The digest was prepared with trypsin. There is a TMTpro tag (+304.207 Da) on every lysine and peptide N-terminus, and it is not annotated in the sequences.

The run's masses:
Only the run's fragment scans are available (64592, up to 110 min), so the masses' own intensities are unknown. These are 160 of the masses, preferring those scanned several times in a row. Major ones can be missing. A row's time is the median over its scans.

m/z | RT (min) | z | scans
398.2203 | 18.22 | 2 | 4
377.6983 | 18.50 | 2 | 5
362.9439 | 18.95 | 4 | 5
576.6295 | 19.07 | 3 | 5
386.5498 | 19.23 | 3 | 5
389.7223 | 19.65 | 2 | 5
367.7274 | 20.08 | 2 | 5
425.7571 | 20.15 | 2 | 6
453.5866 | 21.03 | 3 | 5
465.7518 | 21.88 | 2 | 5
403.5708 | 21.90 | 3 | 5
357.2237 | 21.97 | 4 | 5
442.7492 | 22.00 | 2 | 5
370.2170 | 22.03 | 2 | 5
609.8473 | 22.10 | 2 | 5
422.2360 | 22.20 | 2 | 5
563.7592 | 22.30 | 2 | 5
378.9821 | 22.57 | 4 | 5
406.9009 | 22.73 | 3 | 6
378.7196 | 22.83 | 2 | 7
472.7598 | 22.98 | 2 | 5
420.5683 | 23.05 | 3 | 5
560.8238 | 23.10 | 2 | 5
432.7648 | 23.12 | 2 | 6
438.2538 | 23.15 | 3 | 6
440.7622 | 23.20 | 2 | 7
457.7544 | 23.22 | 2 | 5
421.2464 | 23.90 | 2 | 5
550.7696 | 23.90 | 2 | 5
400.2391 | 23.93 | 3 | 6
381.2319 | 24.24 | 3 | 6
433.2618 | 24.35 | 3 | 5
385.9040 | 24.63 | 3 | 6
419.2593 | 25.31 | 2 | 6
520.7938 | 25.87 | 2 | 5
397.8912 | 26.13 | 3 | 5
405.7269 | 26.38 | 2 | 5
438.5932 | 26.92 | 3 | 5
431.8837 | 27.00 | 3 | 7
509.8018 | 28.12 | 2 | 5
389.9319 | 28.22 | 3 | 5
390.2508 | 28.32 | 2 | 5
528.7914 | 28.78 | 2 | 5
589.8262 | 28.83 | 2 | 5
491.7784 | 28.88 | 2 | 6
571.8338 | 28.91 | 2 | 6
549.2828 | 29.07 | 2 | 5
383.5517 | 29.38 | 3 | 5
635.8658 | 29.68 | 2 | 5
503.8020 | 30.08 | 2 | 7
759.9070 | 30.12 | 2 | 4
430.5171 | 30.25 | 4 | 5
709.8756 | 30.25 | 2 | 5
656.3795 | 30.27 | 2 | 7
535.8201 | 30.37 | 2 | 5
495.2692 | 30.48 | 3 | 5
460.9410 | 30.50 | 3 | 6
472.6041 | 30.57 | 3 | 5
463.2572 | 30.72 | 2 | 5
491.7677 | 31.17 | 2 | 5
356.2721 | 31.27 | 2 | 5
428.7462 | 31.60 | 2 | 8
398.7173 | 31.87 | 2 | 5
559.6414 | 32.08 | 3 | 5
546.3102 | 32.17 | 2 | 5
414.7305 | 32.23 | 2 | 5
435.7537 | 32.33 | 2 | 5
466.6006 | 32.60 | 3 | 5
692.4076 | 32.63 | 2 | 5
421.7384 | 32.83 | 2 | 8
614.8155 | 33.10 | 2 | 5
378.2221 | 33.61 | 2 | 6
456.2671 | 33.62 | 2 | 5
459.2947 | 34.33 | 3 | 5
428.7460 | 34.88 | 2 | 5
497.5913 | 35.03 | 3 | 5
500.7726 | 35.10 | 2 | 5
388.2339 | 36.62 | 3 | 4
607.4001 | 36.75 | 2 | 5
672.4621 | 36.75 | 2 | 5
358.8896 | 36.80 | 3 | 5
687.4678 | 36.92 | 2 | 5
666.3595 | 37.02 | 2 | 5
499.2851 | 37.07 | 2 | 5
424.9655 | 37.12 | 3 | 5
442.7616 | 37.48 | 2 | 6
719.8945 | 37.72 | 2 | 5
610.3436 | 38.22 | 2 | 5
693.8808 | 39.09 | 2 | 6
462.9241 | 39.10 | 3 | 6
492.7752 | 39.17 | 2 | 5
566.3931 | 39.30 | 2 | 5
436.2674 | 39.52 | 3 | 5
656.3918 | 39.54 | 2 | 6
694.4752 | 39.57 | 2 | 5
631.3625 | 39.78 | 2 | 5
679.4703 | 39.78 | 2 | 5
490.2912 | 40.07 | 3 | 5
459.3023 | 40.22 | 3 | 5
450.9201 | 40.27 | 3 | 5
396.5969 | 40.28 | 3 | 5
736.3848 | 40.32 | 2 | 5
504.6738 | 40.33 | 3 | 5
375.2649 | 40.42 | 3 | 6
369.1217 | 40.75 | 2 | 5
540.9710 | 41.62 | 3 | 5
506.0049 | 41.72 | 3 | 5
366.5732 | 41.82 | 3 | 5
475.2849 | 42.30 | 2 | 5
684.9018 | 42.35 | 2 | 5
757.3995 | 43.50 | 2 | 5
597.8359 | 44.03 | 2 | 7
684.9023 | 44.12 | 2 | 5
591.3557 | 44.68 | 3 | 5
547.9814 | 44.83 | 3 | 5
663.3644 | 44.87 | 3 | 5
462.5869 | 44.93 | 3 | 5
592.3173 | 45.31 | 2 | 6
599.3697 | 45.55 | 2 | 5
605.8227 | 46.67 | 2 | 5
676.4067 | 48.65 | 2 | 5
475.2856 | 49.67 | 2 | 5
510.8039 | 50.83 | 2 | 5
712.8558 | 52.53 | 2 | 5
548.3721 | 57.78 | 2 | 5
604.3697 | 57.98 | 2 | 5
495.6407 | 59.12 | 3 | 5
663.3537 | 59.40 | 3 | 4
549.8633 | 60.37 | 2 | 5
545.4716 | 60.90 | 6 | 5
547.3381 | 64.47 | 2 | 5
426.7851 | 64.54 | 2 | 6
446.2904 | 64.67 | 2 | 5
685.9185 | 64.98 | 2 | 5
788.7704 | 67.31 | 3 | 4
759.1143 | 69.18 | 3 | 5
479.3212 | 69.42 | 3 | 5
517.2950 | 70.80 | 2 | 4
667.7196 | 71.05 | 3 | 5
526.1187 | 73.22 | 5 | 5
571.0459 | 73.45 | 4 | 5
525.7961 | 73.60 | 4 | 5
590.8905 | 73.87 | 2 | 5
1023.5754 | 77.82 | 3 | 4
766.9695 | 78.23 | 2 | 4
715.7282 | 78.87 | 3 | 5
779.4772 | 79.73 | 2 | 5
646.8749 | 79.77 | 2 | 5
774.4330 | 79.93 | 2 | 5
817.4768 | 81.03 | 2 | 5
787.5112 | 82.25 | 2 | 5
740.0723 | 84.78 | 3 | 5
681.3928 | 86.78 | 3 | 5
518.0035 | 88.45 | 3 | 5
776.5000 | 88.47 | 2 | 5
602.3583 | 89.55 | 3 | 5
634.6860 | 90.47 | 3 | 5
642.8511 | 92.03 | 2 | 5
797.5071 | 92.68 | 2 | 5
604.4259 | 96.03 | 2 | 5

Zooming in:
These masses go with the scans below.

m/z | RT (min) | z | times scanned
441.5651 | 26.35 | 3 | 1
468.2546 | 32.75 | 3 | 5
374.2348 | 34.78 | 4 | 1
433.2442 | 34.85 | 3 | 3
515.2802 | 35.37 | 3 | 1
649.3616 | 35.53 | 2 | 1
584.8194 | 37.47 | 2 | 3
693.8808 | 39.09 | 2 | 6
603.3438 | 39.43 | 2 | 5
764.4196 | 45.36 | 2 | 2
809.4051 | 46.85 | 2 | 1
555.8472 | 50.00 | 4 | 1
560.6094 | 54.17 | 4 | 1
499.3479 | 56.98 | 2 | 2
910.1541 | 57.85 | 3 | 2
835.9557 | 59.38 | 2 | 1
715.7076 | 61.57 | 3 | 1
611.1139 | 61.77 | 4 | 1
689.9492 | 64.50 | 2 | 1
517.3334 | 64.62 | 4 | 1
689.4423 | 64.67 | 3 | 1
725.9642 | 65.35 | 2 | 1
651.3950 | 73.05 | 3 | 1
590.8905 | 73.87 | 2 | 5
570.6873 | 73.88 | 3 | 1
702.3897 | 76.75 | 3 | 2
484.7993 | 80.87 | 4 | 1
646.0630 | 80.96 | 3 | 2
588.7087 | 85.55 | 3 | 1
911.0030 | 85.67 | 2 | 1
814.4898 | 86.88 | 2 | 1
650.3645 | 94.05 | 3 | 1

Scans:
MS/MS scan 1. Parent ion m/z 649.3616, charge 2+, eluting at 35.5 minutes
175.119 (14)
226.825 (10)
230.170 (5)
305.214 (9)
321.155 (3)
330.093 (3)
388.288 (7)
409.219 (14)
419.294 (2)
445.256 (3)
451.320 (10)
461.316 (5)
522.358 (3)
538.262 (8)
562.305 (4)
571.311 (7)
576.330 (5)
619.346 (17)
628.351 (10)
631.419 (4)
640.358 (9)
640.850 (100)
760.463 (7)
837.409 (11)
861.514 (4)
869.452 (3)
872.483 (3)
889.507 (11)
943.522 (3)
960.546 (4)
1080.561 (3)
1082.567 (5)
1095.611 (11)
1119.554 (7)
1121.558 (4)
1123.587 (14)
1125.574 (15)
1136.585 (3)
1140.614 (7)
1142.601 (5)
Sequences that fit:
#1 RGIEEAYR: 99%
Peak identities: y1 175.12 | cleaved tag 305.21 | y2-17 321.16 | y3 409.22 | b5^2 445.26 | b1 461.32 | y4 538.26 | b7^2 562.31 | b3 631.42 | parent-18^2 640.36 | parent-17^2 640.85 | b4 760.46 | y7 837.41 | a5 861.51 | b5-17 872.48 | b5 889.51 | b6-17 943.52 | b6 960.55

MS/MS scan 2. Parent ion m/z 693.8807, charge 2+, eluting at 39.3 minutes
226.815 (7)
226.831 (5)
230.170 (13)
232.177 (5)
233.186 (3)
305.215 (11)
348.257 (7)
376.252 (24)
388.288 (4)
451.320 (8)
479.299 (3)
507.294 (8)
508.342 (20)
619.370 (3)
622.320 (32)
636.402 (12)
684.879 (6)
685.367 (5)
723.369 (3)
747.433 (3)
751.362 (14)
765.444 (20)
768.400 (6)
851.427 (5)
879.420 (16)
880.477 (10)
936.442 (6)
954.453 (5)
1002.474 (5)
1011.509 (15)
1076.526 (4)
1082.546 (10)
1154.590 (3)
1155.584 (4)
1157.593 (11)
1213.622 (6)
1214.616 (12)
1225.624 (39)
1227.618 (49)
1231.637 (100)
Sequences that fit:
#1 AMDEQGK: 99%
Peak identities: cleaved tag 305.22 | a1 348.26 | b1 376.25 | y1 451.32 | a2 479.30 | b2 507.29 | y2 508.34 | y3-17 619.37 | b3 622.32 | y3 636.40 | parent-18^2 684.88 | parent-17^2 685.37 | a4 723.37 | y4-18 747.43 | b4 751.36 | y4 765.44 | a5 851.43 | b5 879.42 | y5 880.48 | b6 936.44 | y6 1011.51

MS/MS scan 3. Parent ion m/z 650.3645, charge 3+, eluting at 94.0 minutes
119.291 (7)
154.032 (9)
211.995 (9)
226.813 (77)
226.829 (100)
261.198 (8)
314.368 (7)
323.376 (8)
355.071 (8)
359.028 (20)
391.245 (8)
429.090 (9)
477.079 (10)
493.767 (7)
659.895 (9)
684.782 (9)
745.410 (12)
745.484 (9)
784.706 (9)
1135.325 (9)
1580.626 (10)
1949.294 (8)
Sequences that fit: no confident match

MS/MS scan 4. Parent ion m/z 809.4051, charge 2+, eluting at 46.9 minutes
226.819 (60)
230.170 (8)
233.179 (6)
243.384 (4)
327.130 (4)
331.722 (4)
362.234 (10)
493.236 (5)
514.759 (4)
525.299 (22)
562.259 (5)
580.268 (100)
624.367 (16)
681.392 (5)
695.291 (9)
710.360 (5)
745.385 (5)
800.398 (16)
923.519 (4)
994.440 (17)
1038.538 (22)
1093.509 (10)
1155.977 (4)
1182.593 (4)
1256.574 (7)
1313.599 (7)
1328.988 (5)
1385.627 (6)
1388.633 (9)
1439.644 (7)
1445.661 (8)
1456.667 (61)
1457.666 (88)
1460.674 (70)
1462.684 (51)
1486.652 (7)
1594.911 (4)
Sequences that fit:
#1 GYVGEIN(+0.98)SGSSSR: 99%
Peak identities: b1 362.23 | y5 493.24 | b2 525.30 | y6-18 562.26 | y6 580.27 | b3 624.37 | b4 681.39 | y7 695.29 | parent-18^2 800.40 | b6 923.52 | y10 994.44 | b7 1038.54 | y11 1093.51 | b9 1182.59 | y12 1256.57

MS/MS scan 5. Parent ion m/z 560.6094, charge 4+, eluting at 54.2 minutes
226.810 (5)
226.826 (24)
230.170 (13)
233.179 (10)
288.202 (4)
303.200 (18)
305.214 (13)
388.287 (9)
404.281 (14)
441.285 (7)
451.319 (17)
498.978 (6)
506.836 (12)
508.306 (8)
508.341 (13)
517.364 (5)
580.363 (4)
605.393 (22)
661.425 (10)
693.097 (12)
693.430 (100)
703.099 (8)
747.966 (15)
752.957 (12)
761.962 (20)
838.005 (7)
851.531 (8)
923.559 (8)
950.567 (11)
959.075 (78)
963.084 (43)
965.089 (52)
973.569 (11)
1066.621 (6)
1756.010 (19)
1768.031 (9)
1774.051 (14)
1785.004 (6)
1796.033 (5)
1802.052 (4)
Sequences that fit:
#1 VLKYDKEK: 90%
Peak identities: cleaved tag 305.21 | b1 404.28 | y1 451.32 | y3^2 506.84 | b2 517.36 | y2 580.36

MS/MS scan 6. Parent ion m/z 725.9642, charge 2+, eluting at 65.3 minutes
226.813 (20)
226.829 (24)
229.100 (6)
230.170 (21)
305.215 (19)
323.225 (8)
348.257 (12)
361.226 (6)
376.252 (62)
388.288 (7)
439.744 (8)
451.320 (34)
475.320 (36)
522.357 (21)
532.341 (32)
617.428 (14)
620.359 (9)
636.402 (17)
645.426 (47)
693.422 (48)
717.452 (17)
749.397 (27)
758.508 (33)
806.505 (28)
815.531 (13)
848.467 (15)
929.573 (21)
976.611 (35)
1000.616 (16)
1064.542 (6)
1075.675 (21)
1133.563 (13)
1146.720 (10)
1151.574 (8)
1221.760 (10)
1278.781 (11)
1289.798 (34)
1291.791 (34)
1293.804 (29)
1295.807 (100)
Sequences that fit:
#1 AVGLLGNAK: 99%
Peak identities: cleaved tag 305.22 | a1 348.26 | b1 376.25 | y1 451.32 | b2 475.32 | y2 522.36 | b3 532.34 | a4 617.43 | y3 636.40 | b4 645.43 | y4 693.42 | parent-17^2 717.45 | b5 758.51 | y5 806.51 | b6 815.53 | b7 929.57 | y7 976.61 | b8 1000.62 | y8 1075.68

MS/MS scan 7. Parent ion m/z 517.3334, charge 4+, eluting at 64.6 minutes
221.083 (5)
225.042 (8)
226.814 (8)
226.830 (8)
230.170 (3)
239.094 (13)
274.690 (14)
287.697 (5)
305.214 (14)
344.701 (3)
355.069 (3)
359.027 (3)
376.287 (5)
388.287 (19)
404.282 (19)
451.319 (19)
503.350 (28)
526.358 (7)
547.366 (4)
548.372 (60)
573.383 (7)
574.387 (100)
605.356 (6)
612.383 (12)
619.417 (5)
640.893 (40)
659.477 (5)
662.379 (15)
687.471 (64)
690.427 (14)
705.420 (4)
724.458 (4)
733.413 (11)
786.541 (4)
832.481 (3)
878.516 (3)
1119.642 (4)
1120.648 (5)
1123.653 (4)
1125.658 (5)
Sequences that fit:
#1 VVAIVGGDKAPK: 99%
Peak identities: y2^2 274.69 | cleaved tag 305.21 | a1 376.29 | b1 404.28 | y1 451.32 | b2 503.35 | y4^2 526.36 | y2 548.37 | b3 574.39 | internal-GDK 605.36 | y6^2 612.38 | y7^2 640.89 | a4 659.48 | internal-GGDK 662.38 | b4 687.47 | y8^2 690.43 | b9^2 724.46 | b5 786.54

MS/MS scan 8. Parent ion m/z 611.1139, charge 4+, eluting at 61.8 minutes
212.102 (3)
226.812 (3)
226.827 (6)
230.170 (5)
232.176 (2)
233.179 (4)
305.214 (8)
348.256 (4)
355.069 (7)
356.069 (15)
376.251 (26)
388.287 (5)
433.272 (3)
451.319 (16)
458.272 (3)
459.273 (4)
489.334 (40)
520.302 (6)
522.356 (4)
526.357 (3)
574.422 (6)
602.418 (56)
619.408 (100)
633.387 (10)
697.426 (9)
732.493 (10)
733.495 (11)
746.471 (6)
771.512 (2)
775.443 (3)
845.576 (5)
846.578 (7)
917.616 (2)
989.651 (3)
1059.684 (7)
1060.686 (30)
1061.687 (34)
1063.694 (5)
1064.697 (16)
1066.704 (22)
Sequences that fit:
#1 QSLLNSTPNMKPAK: 98%
Peak identities: cleaved tag 305.21 | b1 433.27 | y1 451.32 | b2 520.30 | y2 522.36 | y4^2 526.36 | y3 619.41 | b3 633.39 | y7^2 697.43 | b4 746.47 | internal-PNMK 775.44

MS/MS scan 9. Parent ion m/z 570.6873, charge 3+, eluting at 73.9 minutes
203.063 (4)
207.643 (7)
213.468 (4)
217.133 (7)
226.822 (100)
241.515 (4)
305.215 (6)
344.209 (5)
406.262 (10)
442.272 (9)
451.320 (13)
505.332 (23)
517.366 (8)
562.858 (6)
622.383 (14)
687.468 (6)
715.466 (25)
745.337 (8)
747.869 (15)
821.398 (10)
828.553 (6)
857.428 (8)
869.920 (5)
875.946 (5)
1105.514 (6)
Sequences that fit:
#1 TVPIIM(+15.99)INGK: 99%
Peak identities: cleaved tag 305.22 | b1 406.26 | y1 451.32 | b2 505.33 | y3 622.38 | a4 687.47 | b4 715.47 | b5 828.55

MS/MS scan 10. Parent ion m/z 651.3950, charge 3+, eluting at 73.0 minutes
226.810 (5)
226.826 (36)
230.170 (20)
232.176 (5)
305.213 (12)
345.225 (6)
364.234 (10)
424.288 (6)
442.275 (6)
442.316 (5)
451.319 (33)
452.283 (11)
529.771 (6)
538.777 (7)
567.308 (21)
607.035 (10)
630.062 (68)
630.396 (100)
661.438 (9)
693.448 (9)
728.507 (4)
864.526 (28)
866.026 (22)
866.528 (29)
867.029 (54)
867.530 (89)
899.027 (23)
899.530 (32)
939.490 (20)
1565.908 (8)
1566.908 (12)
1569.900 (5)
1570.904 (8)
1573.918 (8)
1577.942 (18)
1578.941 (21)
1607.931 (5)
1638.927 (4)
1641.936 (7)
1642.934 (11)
Sequences that fit:
#1 FDLEM(+15.99)LKK: 90%
Peak identities: cleaved tag 305.21 | a1 424.29 | y2^2 442.32 | y1 451.32 | b1 452.28 | b2 567.31 | parent-64^3 630.06 | parent-64^3 13C 630.40 | y6-64^2 661.44 | y6^2 693.45

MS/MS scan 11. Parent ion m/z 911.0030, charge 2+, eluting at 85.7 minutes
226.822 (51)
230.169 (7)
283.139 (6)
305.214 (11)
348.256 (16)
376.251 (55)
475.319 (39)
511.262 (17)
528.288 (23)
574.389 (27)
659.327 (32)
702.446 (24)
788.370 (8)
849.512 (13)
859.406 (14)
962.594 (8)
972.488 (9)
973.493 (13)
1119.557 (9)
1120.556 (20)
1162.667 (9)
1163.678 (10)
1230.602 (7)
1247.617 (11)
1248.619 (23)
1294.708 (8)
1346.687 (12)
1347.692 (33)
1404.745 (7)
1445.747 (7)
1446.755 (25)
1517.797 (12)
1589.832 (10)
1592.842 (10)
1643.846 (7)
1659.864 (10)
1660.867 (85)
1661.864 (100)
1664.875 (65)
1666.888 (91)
Sequences that fit:
#1 AVVQFLAEMPGQAR: 99%
Peak identities: internal-PGQ 283.14 | cleaved tag 305.21 | a1 348.26 | b1 376.25 | b2 475.32 | y5-17 511.26 | y5 528.29 | b3 574.39 | y6 659.33 | b4 702.45 | y7 788.37 | b5 849.51 | y8 859.41 | b6 962.59 | y9 972.49 | y10 1119.56 | b8 1162.67 | b8 13C 1163.68 | y11 1247.62 | y12 1346.69 | y13 1445.75

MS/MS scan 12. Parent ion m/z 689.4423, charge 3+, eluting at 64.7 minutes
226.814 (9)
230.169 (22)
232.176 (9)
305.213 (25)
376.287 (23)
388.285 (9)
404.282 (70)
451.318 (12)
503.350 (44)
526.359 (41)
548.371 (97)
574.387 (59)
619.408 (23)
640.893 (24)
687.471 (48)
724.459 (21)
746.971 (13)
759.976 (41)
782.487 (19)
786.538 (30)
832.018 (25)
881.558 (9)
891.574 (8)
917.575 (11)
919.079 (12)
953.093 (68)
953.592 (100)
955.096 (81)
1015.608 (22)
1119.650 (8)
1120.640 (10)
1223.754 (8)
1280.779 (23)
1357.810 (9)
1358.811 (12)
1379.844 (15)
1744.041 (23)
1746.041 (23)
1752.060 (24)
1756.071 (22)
Same neutral mass as scan 7, at another charge and at about the same time. The peaks in common include scan 7's b3, b4, b5, b9^2, y1, y2, y4^2 and y7^2.
Sequences that fit:
#1 VVAIVGGDKAPK: 99%
Peak identities: cleaved tag 305.21 | a1 376.29 | b1 404.28 | y1 451.32 | b2 503.35 | y4^2 526.36 | y2 548.37 | b3 574.39 | y3 619.41 | y7^2 640.89 | b4 687.47 | b9^2 724.46 | y9^2 746.97 | b10^2 759.98 | y10^2 782.49 | b5 786.54 | y11^2 832.02 | b8 1015.61 | y6 1223.75 | y7 1280.78 | y8 1379.84

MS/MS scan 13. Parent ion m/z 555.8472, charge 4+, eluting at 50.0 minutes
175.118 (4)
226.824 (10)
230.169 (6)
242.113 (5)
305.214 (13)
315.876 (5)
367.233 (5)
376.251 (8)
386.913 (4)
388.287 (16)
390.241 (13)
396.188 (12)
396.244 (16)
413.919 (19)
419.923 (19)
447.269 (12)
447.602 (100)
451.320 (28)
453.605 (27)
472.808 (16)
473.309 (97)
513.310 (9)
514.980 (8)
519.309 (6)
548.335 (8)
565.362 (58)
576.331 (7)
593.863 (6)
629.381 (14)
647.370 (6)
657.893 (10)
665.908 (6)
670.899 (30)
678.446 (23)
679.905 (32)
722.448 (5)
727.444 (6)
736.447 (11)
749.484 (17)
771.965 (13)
Sequences that fit:
#1 AHKPGSATIALNK: 99%
Peak identities: internal-PGS 242.11 | cleaved tag 305.21 | b3^3 315.88 | b5^3 367.23 | b1 376.25 | b6^3 396.24 | b7^3 419.92 | y1 451.32 | b8^3 453.61 | b3^2 473.31 | b2 513.31 | b10^3 514.98 | y2-17 548.34 | y2 565.36 | b6^2 593.86 | b7^2 629.38 | b8-18^2 670.90 | y3 678.45 | b8^2 679.91 | b9-18^2 727.44 | b9^2 736.45 | y4 749.48 | b10^2 771.97

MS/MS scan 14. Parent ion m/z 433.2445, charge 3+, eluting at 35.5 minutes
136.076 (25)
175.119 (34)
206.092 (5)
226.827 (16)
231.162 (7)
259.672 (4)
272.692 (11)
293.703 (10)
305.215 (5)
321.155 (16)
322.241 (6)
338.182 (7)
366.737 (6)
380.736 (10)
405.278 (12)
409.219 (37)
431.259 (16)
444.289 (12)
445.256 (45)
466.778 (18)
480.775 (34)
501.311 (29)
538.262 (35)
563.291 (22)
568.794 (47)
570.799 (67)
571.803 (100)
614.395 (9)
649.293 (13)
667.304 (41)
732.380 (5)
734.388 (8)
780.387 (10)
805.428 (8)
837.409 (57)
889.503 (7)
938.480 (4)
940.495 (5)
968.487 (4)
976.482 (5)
Same neutral mass as scan 1, at another charge and at about the same time. Recurring here: that scan's b5, b5^2, y1, y3, y4 and y7.
Sequences that fit:
#1 RGIEEAYR: 99%
Peak identities: immonium Y 136.08 | y1 175.12 | b1^2 231.16 | b2^2 259.67 | cleaved tag 305.22 | y2-17 321.16 | y2 338.18 | b4^2 380.74 | y3 409.22 | b5^2 445.26 | b6^2 480.78 | b2-17 501.31 | y4 538.26 | b3-17 614.40 | y5-18 649.29 | y5 667.30 | y6 780.39 | y7 837.41 | b5 889.50

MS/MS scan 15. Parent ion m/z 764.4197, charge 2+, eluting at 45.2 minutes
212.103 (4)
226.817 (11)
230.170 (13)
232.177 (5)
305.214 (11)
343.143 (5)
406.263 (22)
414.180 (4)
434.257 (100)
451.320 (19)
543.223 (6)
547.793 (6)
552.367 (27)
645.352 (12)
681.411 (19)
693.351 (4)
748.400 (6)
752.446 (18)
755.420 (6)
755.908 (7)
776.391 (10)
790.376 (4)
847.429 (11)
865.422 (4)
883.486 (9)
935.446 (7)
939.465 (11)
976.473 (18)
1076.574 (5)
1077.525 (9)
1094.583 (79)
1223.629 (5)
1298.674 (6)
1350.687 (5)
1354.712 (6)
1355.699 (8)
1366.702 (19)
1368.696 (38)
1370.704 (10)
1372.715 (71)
Sequences that fit:
#1 EPNMAETK: 99%
Peak identities: internal-PN 212.10 | cleaved tag 305.21 | internal-PNM 343.14 | a1 406.26 | internal-PNMA 414.18 | b1 434.26 | y1 451.32 | internal-PNMAE 543.22 | y7^2 547.79 | y2 552.37 | b3 645.35 | y3 681.41 | a4 748.40 | y4 752.45 | parent-18^2 755.42 | parent-17^2 755.91 | b4 776.39 | b5 847.43 | y5 883.49 | b6 976.47 | y7-18 1076.57 | b7 1077.53 | y7 1094.58

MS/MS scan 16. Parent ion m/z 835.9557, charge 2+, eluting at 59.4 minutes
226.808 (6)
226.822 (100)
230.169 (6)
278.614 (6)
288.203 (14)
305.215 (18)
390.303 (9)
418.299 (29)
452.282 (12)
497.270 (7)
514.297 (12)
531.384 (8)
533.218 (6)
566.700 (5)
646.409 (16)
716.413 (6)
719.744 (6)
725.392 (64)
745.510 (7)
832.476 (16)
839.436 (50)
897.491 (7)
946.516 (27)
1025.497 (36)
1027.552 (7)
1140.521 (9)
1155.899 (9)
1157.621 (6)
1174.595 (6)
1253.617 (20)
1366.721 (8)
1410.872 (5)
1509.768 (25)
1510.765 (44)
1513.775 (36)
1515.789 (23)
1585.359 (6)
Sequences that fit:
#1 IIDAN(+0.98)NPNPELR: 99%
Peak identities: y2 288.20 | cleaved tag 305.22 | a1 390.30 | b1 418.30 | y4-17 497.27 | y4 514.30 | b2 531.38 | b3 646.41 | y6 725.39 | b5 832.48 | y7 839.44 | b6 946.52 | y9 1025.50 | y10 1140.52 | b8 1157.62 | y11 1253.62

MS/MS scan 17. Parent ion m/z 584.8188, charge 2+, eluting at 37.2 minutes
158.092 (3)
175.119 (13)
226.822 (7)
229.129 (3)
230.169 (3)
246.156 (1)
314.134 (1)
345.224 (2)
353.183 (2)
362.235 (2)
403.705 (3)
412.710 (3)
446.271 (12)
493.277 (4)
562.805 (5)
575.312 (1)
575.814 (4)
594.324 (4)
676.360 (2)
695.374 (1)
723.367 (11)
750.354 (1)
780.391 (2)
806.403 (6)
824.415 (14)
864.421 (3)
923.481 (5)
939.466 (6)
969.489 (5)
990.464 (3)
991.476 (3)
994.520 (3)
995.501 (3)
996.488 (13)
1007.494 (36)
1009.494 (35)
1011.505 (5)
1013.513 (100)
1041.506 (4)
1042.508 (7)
Sequences that fit:
#1 GMTETVAR: 99%
Peak identities: y1-17 158.09 | y1 175.12 | y2-17 229.13 | y2 246.16 | y3 345.22 | b1 362.24 | y4 446.27 | b2 493.28 | y5 575.31 | parent-18^2 575.81 | b3 594.32 | y6 676.36 | a4 695.37 | b4 723.37 | b5-18 806.40 | b5 824.42 | b6 923.48 | b7 994.52

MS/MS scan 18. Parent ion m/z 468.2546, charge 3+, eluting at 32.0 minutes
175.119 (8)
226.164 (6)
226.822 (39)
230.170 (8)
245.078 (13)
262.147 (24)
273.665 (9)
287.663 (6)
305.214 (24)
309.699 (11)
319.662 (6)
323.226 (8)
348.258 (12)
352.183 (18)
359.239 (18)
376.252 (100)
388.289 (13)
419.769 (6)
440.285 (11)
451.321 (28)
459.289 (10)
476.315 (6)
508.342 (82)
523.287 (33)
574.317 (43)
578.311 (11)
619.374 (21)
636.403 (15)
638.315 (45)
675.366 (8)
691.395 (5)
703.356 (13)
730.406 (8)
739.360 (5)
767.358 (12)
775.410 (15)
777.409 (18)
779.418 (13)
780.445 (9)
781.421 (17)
Against scan 2, the neutral mass is about 16.00 Da heavier. The peaks in common include that scan's b1, y1, y2 and y3. Shifted by that mass: scan 2's b2 to 523.29, b3 to 638.32, b4 to 767.36.
Sequences that fit:
#1 AM(+15.99)DEQGK: 99%
Peak identities: y1^2 226.16 | internal-DE 245.08 | cleaved tag 305.21 | a1 348.26 | b1 376.25 | y1 451.32 | b2-64 459.29 | y2 508.34 | b2 523.29 | b3-64 574.32 | y3-17 619.37 | y3 636.40 | b3 638.32 | b4-64 703.36 | a4 739.36 | b4 767.36

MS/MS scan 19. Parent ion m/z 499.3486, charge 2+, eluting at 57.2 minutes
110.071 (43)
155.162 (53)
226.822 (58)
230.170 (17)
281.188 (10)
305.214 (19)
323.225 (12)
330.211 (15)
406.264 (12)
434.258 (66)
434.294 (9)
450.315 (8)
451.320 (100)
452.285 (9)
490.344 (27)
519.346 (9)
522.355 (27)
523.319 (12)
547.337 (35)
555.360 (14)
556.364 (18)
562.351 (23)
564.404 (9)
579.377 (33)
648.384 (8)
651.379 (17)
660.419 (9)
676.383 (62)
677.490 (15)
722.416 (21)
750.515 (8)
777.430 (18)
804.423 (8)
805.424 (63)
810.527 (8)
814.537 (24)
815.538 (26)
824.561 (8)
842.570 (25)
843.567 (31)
Sequences that fit: unidentified

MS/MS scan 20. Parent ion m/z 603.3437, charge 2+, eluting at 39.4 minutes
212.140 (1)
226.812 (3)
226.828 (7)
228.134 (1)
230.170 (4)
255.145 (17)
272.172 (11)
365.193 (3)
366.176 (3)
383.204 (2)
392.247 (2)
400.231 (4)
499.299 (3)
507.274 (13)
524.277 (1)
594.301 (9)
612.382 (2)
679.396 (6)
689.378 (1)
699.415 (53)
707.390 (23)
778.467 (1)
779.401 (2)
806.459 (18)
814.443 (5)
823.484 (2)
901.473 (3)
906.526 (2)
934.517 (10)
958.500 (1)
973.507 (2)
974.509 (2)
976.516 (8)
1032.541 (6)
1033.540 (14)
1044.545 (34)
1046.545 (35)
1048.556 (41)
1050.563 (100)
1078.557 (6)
Sequences that fit:
#1 SDSIVQPR: 99%
Peak identities: y2-17 255.15 | y2 272.17 | y3-17 383.20 | b1 392.25 | y3 400.23 | y4 499.30 | b2 507.27 | b3 594.30 | y5 612.38 | a4 679.40 | b4-18 689.38 | y6 699.42 | b4 707.39 | a5 778.47 | b5 806.46 | y7 814.44 | a6 906.53 | b6 934.52

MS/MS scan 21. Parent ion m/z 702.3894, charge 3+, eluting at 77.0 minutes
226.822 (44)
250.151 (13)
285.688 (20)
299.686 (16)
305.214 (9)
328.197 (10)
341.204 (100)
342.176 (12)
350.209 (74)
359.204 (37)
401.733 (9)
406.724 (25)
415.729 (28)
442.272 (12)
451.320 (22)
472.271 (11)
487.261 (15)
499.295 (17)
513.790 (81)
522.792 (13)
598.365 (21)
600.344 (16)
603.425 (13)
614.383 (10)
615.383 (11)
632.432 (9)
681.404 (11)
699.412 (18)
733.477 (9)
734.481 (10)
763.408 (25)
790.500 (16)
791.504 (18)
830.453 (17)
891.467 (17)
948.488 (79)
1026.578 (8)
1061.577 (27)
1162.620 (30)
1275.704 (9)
Sequences that fit:
#1 HGVTMLTLGQYLQPSR: 99%
Peak identities: b2^2 250.15 | b3^2 299.69 | cleaved tag 305.21 | b4-18^2 341.20 | y3-17 342.18 | b4^2 350.21 | y3 359.20 | b5-18^2 406.72 | b5^2 415.73 | b1 442.27 | b6^2 472.27 | y4 487.26 | b2 499.30 | b7-18^2 513.79 | b7^2 522.79 | b3 598.37 | y5 600.34 | b4-18 681.40 | b4 699.41 | y6 763.41 | b5 830.45 | y7 891.47 | y8 948.49 | b7-18 1026.58 | y9 1061.58 | y10 1162.62 | y11 1275.70

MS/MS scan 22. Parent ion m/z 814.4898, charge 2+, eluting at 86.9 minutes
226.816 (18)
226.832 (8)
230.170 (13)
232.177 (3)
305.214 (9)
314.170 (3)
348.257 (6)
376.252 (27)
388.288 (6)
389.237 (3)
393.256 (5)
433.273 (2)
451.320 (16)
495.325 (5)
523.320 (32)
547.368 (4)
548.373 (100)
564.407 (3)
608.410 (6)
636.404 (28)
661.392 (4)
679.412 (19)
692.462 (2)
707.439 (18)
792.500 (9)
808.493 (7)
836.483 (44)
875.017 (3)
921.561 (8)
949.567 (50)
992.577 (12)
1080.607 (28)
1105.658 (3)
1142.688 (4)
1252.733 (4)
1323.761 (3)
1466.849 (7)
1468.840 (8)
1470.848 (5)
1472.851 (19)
Sequences that fit:
#1 AFIAELMPK: 99%
Peak identities: cleaved tag 305.21 | internal-IAE 314.17 | a1 348.26 | b1 376.25 | y1 451.32 | a2 495.33 | b2 523.32 | y2 548.37 | a3 608.41 | b3 636.40 | y3 679.41 | b4 707.44 | y4 792.50 | a5 808.49 | b5 836.48 | b6 949.57 | y6 992.58 | b7 1080.61 | y7 1105.66 | y8 1252.73

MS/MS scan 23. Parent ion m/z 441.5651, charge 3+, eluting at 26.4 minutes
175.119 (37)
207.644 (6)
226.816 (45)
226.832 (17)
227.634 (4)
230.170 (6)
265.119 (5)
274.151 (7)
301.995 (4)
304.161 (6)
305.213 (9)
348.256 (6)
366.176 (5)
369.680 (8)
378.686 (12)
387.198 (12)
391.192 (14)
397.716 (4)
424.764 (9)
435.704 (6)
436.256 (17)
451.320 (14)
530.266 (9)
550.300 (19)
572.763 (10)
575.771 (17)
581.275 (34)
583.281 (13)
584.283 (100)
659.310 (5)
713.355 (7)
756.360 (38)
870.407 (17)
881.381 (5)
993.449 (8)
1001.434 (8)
Sequences that fit:
#1 MNPERSER: 98%
Peak identities: y1 175.12 | y4^2 274.15 | y2 304.16 | cleaved tag 305.21 | y6-17^2 378.69 | y6^2 387.20 | y3 391.19 | y7-17^2 435.70 | b1 436.26 | y4-17 530.27 | b2 550.30 | y5-17 659.31 | y6-17 756.36 | y7-17 870.41

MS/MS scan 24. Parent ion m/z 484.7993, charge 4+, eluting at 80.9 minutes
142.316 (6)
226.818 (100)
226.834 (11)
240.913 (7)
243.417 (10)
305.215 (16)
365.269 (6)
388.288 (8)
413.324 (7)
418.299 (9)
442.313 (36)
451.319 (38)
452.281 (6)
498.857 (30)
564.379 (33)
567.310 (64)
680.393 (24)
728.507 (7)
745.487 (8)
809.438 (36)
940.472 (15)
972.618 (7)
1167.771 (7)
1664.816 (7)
Against scan 10, this peptide measures about 16.00 Da lighter. Recurring here: that scan's b1, b2, y1 and y2^2.
Sequences that fit:
#1 FDLEMLKK: 99%
Peak identities: cleaved tag 305.22 | y2^2 442.31 | y1 451.32 | b1 452.28 | y3^2 498.86 | y4^2 564.38 | b2 567.31 | b3 680.39 | b4 809.44 | b5 940.47

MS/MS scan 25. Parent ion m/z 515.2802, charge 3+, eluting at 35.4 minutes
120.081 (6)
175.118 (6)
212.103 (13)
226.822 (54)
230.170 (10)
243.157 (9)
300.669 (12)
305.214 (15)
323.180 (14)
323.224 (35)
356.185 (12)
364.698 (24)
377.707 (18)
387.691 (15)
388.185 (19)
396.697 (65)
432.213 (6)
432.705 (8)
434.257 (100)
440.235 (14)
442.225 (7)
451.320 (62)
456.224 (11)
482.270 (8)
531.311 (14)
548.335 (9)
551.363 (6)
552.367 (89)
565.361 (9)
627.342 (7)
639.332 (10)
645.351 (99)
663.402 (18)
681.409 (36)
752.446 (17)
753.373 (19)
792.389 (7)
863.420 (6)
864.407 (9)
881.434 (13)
Against scan 15, the neutral mass is about 15.99 Da heavier. Recurring here: scan 15's b1, b3, y1, y2, y3 and y4. Shifted by that mass: that scan's b4 to 792.39, b5 to 863.42.
Sequences that fit:
#1 EPNM(+15.99)AETK: 99%
Peak identities: internal-PN 212.10 | cleaved tag 305.21 | b1 434.26 | y1 451.32 | b2 531.31 | y2 552.37 | b3-18 627.34 | b3 645.35 | y3-18 663.40 | y3 681.41 | y4 752.45 | b4 792.39 | b5 863.42
Another precursor seems to contribute: NNSLSQEVQNAQHQR, 4+, precursor 515.02. Ions: y1 175.12 | y3 440.24 | y5 639.33 | y6 753.37 | y7 881.43

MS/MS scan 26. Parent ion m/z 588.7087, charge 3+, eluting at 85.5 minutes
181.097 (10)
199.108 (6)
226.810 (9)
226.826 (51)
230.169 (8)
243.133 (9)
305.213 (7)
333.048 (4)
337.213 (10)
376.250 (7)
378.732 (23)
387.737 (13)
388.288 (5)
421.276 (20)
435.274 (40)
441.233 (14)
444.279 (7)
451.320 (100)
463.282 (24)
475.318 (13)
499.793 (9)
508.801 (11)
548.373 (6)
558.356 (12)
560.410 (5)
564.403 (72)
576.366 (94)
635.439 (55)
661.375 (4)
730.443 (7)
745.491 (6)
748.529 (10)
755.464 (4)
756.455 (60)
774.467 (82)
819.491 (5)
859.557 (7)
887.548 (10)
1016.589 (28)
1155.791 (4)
Sequences that fit:
#1 ASLPTIELALK: 99%
Peak identities: internal-PT-18 181.10 | internal-PT 199.11 | internal-IE 243.13 | cleaved tag 305.21 | b1 376.25 | internal-PTIE 441.23 | y1 451.32 | b2 463.28 | a3 548.37 | b3-18 558.36 | y2 564.40 | b3 576.37 | y3 635.44 | y4 748.53 | b5-18 756.46 | b5 774.47 | y5-18 859.56 | b6 887.55 | b7 1016.59

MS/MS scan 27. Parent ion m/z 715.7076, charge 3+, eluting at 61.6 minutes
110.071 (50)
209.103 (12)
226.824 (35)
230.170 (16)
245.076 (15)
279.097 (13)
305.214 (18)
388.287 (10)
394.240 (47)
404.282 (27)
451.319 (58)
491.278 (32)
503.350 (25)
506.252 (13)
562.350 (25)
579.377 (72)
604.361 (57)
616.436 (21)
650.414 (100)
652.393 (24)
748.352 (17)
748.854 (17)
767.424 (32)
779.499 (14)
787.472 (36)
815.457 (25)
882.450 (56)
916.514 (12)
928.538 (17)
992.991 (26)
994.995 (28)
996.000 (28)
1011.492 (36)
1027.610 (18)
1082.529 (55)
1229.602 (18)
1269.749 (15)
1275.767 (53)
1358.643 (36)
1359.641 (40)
Sequences that fit:
#1 GEIYDEAFEHAQK: 99%
Peak identities: immonium H 110.07 | internal-HA 209.10 | internal-DE 245.08 | internal-YD 279.10 | cleaved tag 305.21 | y4^2 394.24 | y1 451.32 | b2 491.28 | y2-17 562.35 | y2 579.38 | b3 604.36 | y3 650.41 | b10^2 748.35 | b10^2 13C 748.85 | b4 767.42 | y4 787.47 | b5 882.45 | y5 916.51 | b6 1011.49 | b7 1082.53 | b8 1229.60 | b9 1358.64 | b9 13C 1359.64
Another precursor seems to contribute: VVLYGSGK, 2+, precursor 715.95. Ions: b2 503.35 | b3 616.44 | y4 652.39 | b4 779.50 | y5 815.46 | y6 928.54 | y7 1027.61

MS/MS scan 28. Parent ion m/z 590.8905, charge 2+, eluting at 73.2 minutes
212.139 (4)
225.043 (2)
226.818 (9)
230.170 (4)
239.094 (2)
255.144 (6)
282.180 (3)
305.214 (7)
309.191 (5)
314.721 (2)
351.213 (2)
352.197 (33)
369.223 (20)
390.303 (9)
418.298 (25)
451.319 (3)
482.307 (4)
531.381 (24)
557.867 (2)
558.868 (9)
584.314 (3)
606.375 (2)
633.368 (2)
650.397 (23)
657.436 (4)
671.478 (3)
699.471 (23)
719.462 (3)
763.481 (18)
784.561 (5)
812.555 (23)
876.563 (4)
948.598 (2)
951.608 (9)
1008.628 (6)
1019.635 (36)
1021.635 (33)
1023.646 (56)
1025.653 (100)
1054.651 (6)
Sequences that fit:
#1 ILPALPPR: 98%
Peak identities: y2-17 255.14 | internal-LPA 282.18 | cleaved tag 305.21 | y3-18 351.21 | y3-17 352.20 | y3 369.22 | a1 390.30 | b1 418.30 | y4 482.31 | b2 531.38 | y6-17 633.37 | y6 650.40 | a4 671.48 | b4 699.47 | y7 763.48 | a5 784.56 | b5 812.56

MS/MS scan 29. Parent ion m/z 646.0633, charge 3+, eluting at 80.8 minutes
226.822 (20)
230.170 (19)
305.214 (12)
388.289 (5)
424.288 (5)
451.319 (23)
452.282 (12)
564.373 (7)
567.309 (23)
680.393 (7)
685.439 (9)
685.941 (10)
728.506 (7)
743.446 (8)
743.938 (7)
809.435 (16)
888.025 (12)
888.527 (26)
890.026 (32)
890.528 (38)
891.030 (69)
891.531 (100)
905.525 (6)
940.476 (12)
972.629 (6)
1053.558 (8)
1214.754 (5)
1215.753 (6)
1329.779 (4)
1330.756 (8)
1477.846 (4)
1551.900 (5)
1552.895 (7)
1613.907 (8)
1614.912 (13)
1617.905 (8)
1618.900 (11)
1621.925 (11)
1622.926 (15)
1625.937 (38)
Same neutral mass as scan 24, at another charge and at about the same time. Recurring here: scan 24's b1, b2, b3, b4, b5, y1 and y4^2.
Sequences that fit:
#1 FDLEMLKK: 99%
Peak identities: cleaved tag 305.21 | a1 424.29 | y1 451.32 | b1 452.28 | y4^2 564.37 | b2 567.31 | b3 680.39 | y6^2 685.44 | y6^2 13C 685.94 | b4 809.44 | b5 940.48 | b6 1053.56

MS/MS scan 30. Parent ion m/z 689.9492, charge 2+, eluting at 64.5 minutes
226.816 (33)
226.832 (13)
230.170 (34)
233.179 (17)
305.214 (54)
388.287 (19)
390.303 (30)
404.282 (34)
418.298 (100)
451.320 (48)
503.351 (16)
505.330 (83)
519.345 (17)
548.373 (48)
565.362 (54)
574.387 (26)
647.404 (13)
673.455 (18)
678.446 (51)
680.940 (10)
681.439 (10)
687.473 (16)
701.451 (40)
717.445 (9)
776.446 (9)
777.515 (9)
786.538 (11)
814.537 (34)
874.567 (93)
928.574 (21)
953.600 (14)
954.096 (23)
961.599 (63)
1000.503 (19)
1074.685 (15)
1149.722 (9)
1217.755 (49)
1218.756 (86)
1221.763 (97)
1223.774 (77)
Sequences that fit:
#1 LSPVLNK: 99%
Peak identities: cleaved tag 305.21 | a1 390.30 | b1 418.30 | y1 451.32 | b2 505.33 | y2 565.36 | a3 574.39 | a4 673.46 | y3 678.45 | parent-18^2 680.94 | parent-17^2 681.44 | b4 701.45 | y4 777.52 | a5 786.54 | b5 814.54 | y5 874.57 | b6 928.57 | y6 961.60

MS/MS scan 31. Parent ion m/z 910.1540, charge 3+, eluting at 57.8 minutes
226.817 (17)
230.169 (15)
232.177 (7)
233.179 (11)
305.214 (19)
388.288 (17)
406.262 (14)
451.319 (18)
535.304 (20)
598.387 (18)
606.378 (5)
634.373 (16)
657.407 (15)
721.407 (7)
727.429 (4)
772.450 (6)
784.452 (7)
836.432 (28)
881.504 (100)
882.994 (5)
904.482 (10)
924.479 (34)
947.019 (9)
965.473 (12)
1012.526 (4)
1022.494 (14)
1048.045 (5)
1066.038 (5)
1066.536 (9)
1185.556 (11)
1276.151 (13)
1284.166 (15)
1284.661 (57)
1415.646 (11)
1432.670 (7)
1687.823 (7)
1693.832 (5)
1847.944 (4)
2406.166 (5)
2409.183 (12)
Sequences that fit:
#1 TEVSDEGYTEKPGEFK: 99%
Peak identities: cleaved tag 305.21 | b1 406.26 | y1 451.32 | b2 535.30 | y2 598.39 | a3 606.38 | b3 634.37 | y6^2 657.41 | b4 721.41 | y3 727.43 | y8^2 772.45 | y4 784.45 | b5 836.43 | y5 881.50 | parent-17^3 904.48 | b11^2 924.48 | y11^2 947.02 | b6 965.47 | b7 1022.49 | y13^2 1048.05 | b14^2 1066.04 | b14^2 13C 1066.54 | b8 1185.56 | b10 1415.65 | b11 1847.94

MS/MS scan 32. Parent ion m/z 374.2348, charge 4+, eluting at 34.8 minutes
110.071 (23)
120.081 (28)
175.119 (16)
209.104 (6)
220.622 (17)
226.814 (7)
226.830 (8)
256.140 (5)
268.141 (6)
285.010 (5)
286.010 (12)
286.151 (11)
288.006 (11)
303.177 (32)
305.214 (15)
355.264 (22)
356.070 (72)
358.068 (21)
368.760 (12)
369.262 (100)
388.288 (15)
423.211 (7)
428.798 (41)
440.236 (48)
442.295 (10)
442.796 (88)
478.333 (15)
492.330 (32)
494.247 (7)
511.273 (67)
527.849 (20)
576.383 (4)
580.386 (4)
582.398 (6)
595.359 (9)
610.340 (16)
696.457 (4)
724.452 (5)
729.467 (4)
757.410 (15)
Sequences that fit:
#1 KFVAHQR: 99%
Peak identities: immonium H 110.07 | immonium F 120.08 | y1 175.12 | internal-AH 209.10 | y3^2 220.62 | y4^2 256.14 | y2-17 286.15 | y2 303.18 | cleaved tag 305.21 | b1^2 369.26 | y3-17 423.21 | y3 440.24 | b2^2 442.80 | b3^2 492.33 | y4-17 494.25 | y4 511.27 | b4^2 527.85 | y5 610.34 | y6 757.41

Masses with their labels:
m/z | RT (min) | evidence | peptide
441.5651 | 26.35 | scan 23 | MNPERSER
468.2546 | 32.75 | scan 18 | AM(+15.99)DEQGK
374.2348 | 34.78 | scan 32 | KFVAHQR
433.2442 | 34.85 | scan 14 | RGIEEAYR
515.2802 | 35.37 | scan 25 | EPNM(+15.99)AETK
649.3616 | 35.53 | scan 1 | RGIEEAYR
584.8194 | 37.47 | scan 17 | GMTETVAR
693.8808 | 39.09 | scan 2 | AMDEQGK
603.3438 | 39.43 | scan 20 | SDSIVQPR
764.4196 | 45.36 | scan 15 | EPNMAETK
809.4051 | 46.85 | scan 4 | GYVGEIN(+0.98)SGSSSR
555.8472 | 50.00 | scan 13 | AHKPGSATIALNK
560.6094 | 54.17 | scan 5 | VLKYDKEK
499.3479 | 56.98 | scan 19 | unassigned
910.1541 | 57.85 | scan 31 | TEVSDEGYTEKPGEFK
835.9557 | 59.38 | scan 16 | IIDAN(+0.98)NPNPELR
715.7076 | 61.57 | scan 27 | GEIYDEAFEHAQK
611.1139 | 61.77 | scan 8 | QSLLNSTPNMKPAK
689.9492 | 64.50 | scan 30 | LSPVLNK
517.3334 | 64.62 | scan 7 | VVAIVGGDKAPK
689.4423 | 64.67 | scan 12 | VVAIVGGDKAPK
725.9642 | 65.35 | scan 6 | AVGLLGNAK
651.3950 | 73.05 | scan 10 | FDLEM(+15.99)LKK
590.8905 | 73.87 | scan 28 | ILPALPPR
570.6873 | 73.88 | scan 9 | TVPIIM(+15.99)INGK
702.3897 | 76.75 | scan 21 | HGVTMLTLGQYLQPSR
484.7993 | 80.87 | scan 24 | FDLEMLKK
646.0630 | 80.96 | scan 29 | FDLEMLKK
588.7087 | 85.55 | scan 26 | ASLPTIELALK
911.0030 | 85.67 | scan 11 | AVVQFLAEMPGQAR
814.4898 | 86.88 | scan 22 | AFIAELMPK
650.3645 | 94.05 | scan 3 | unassigned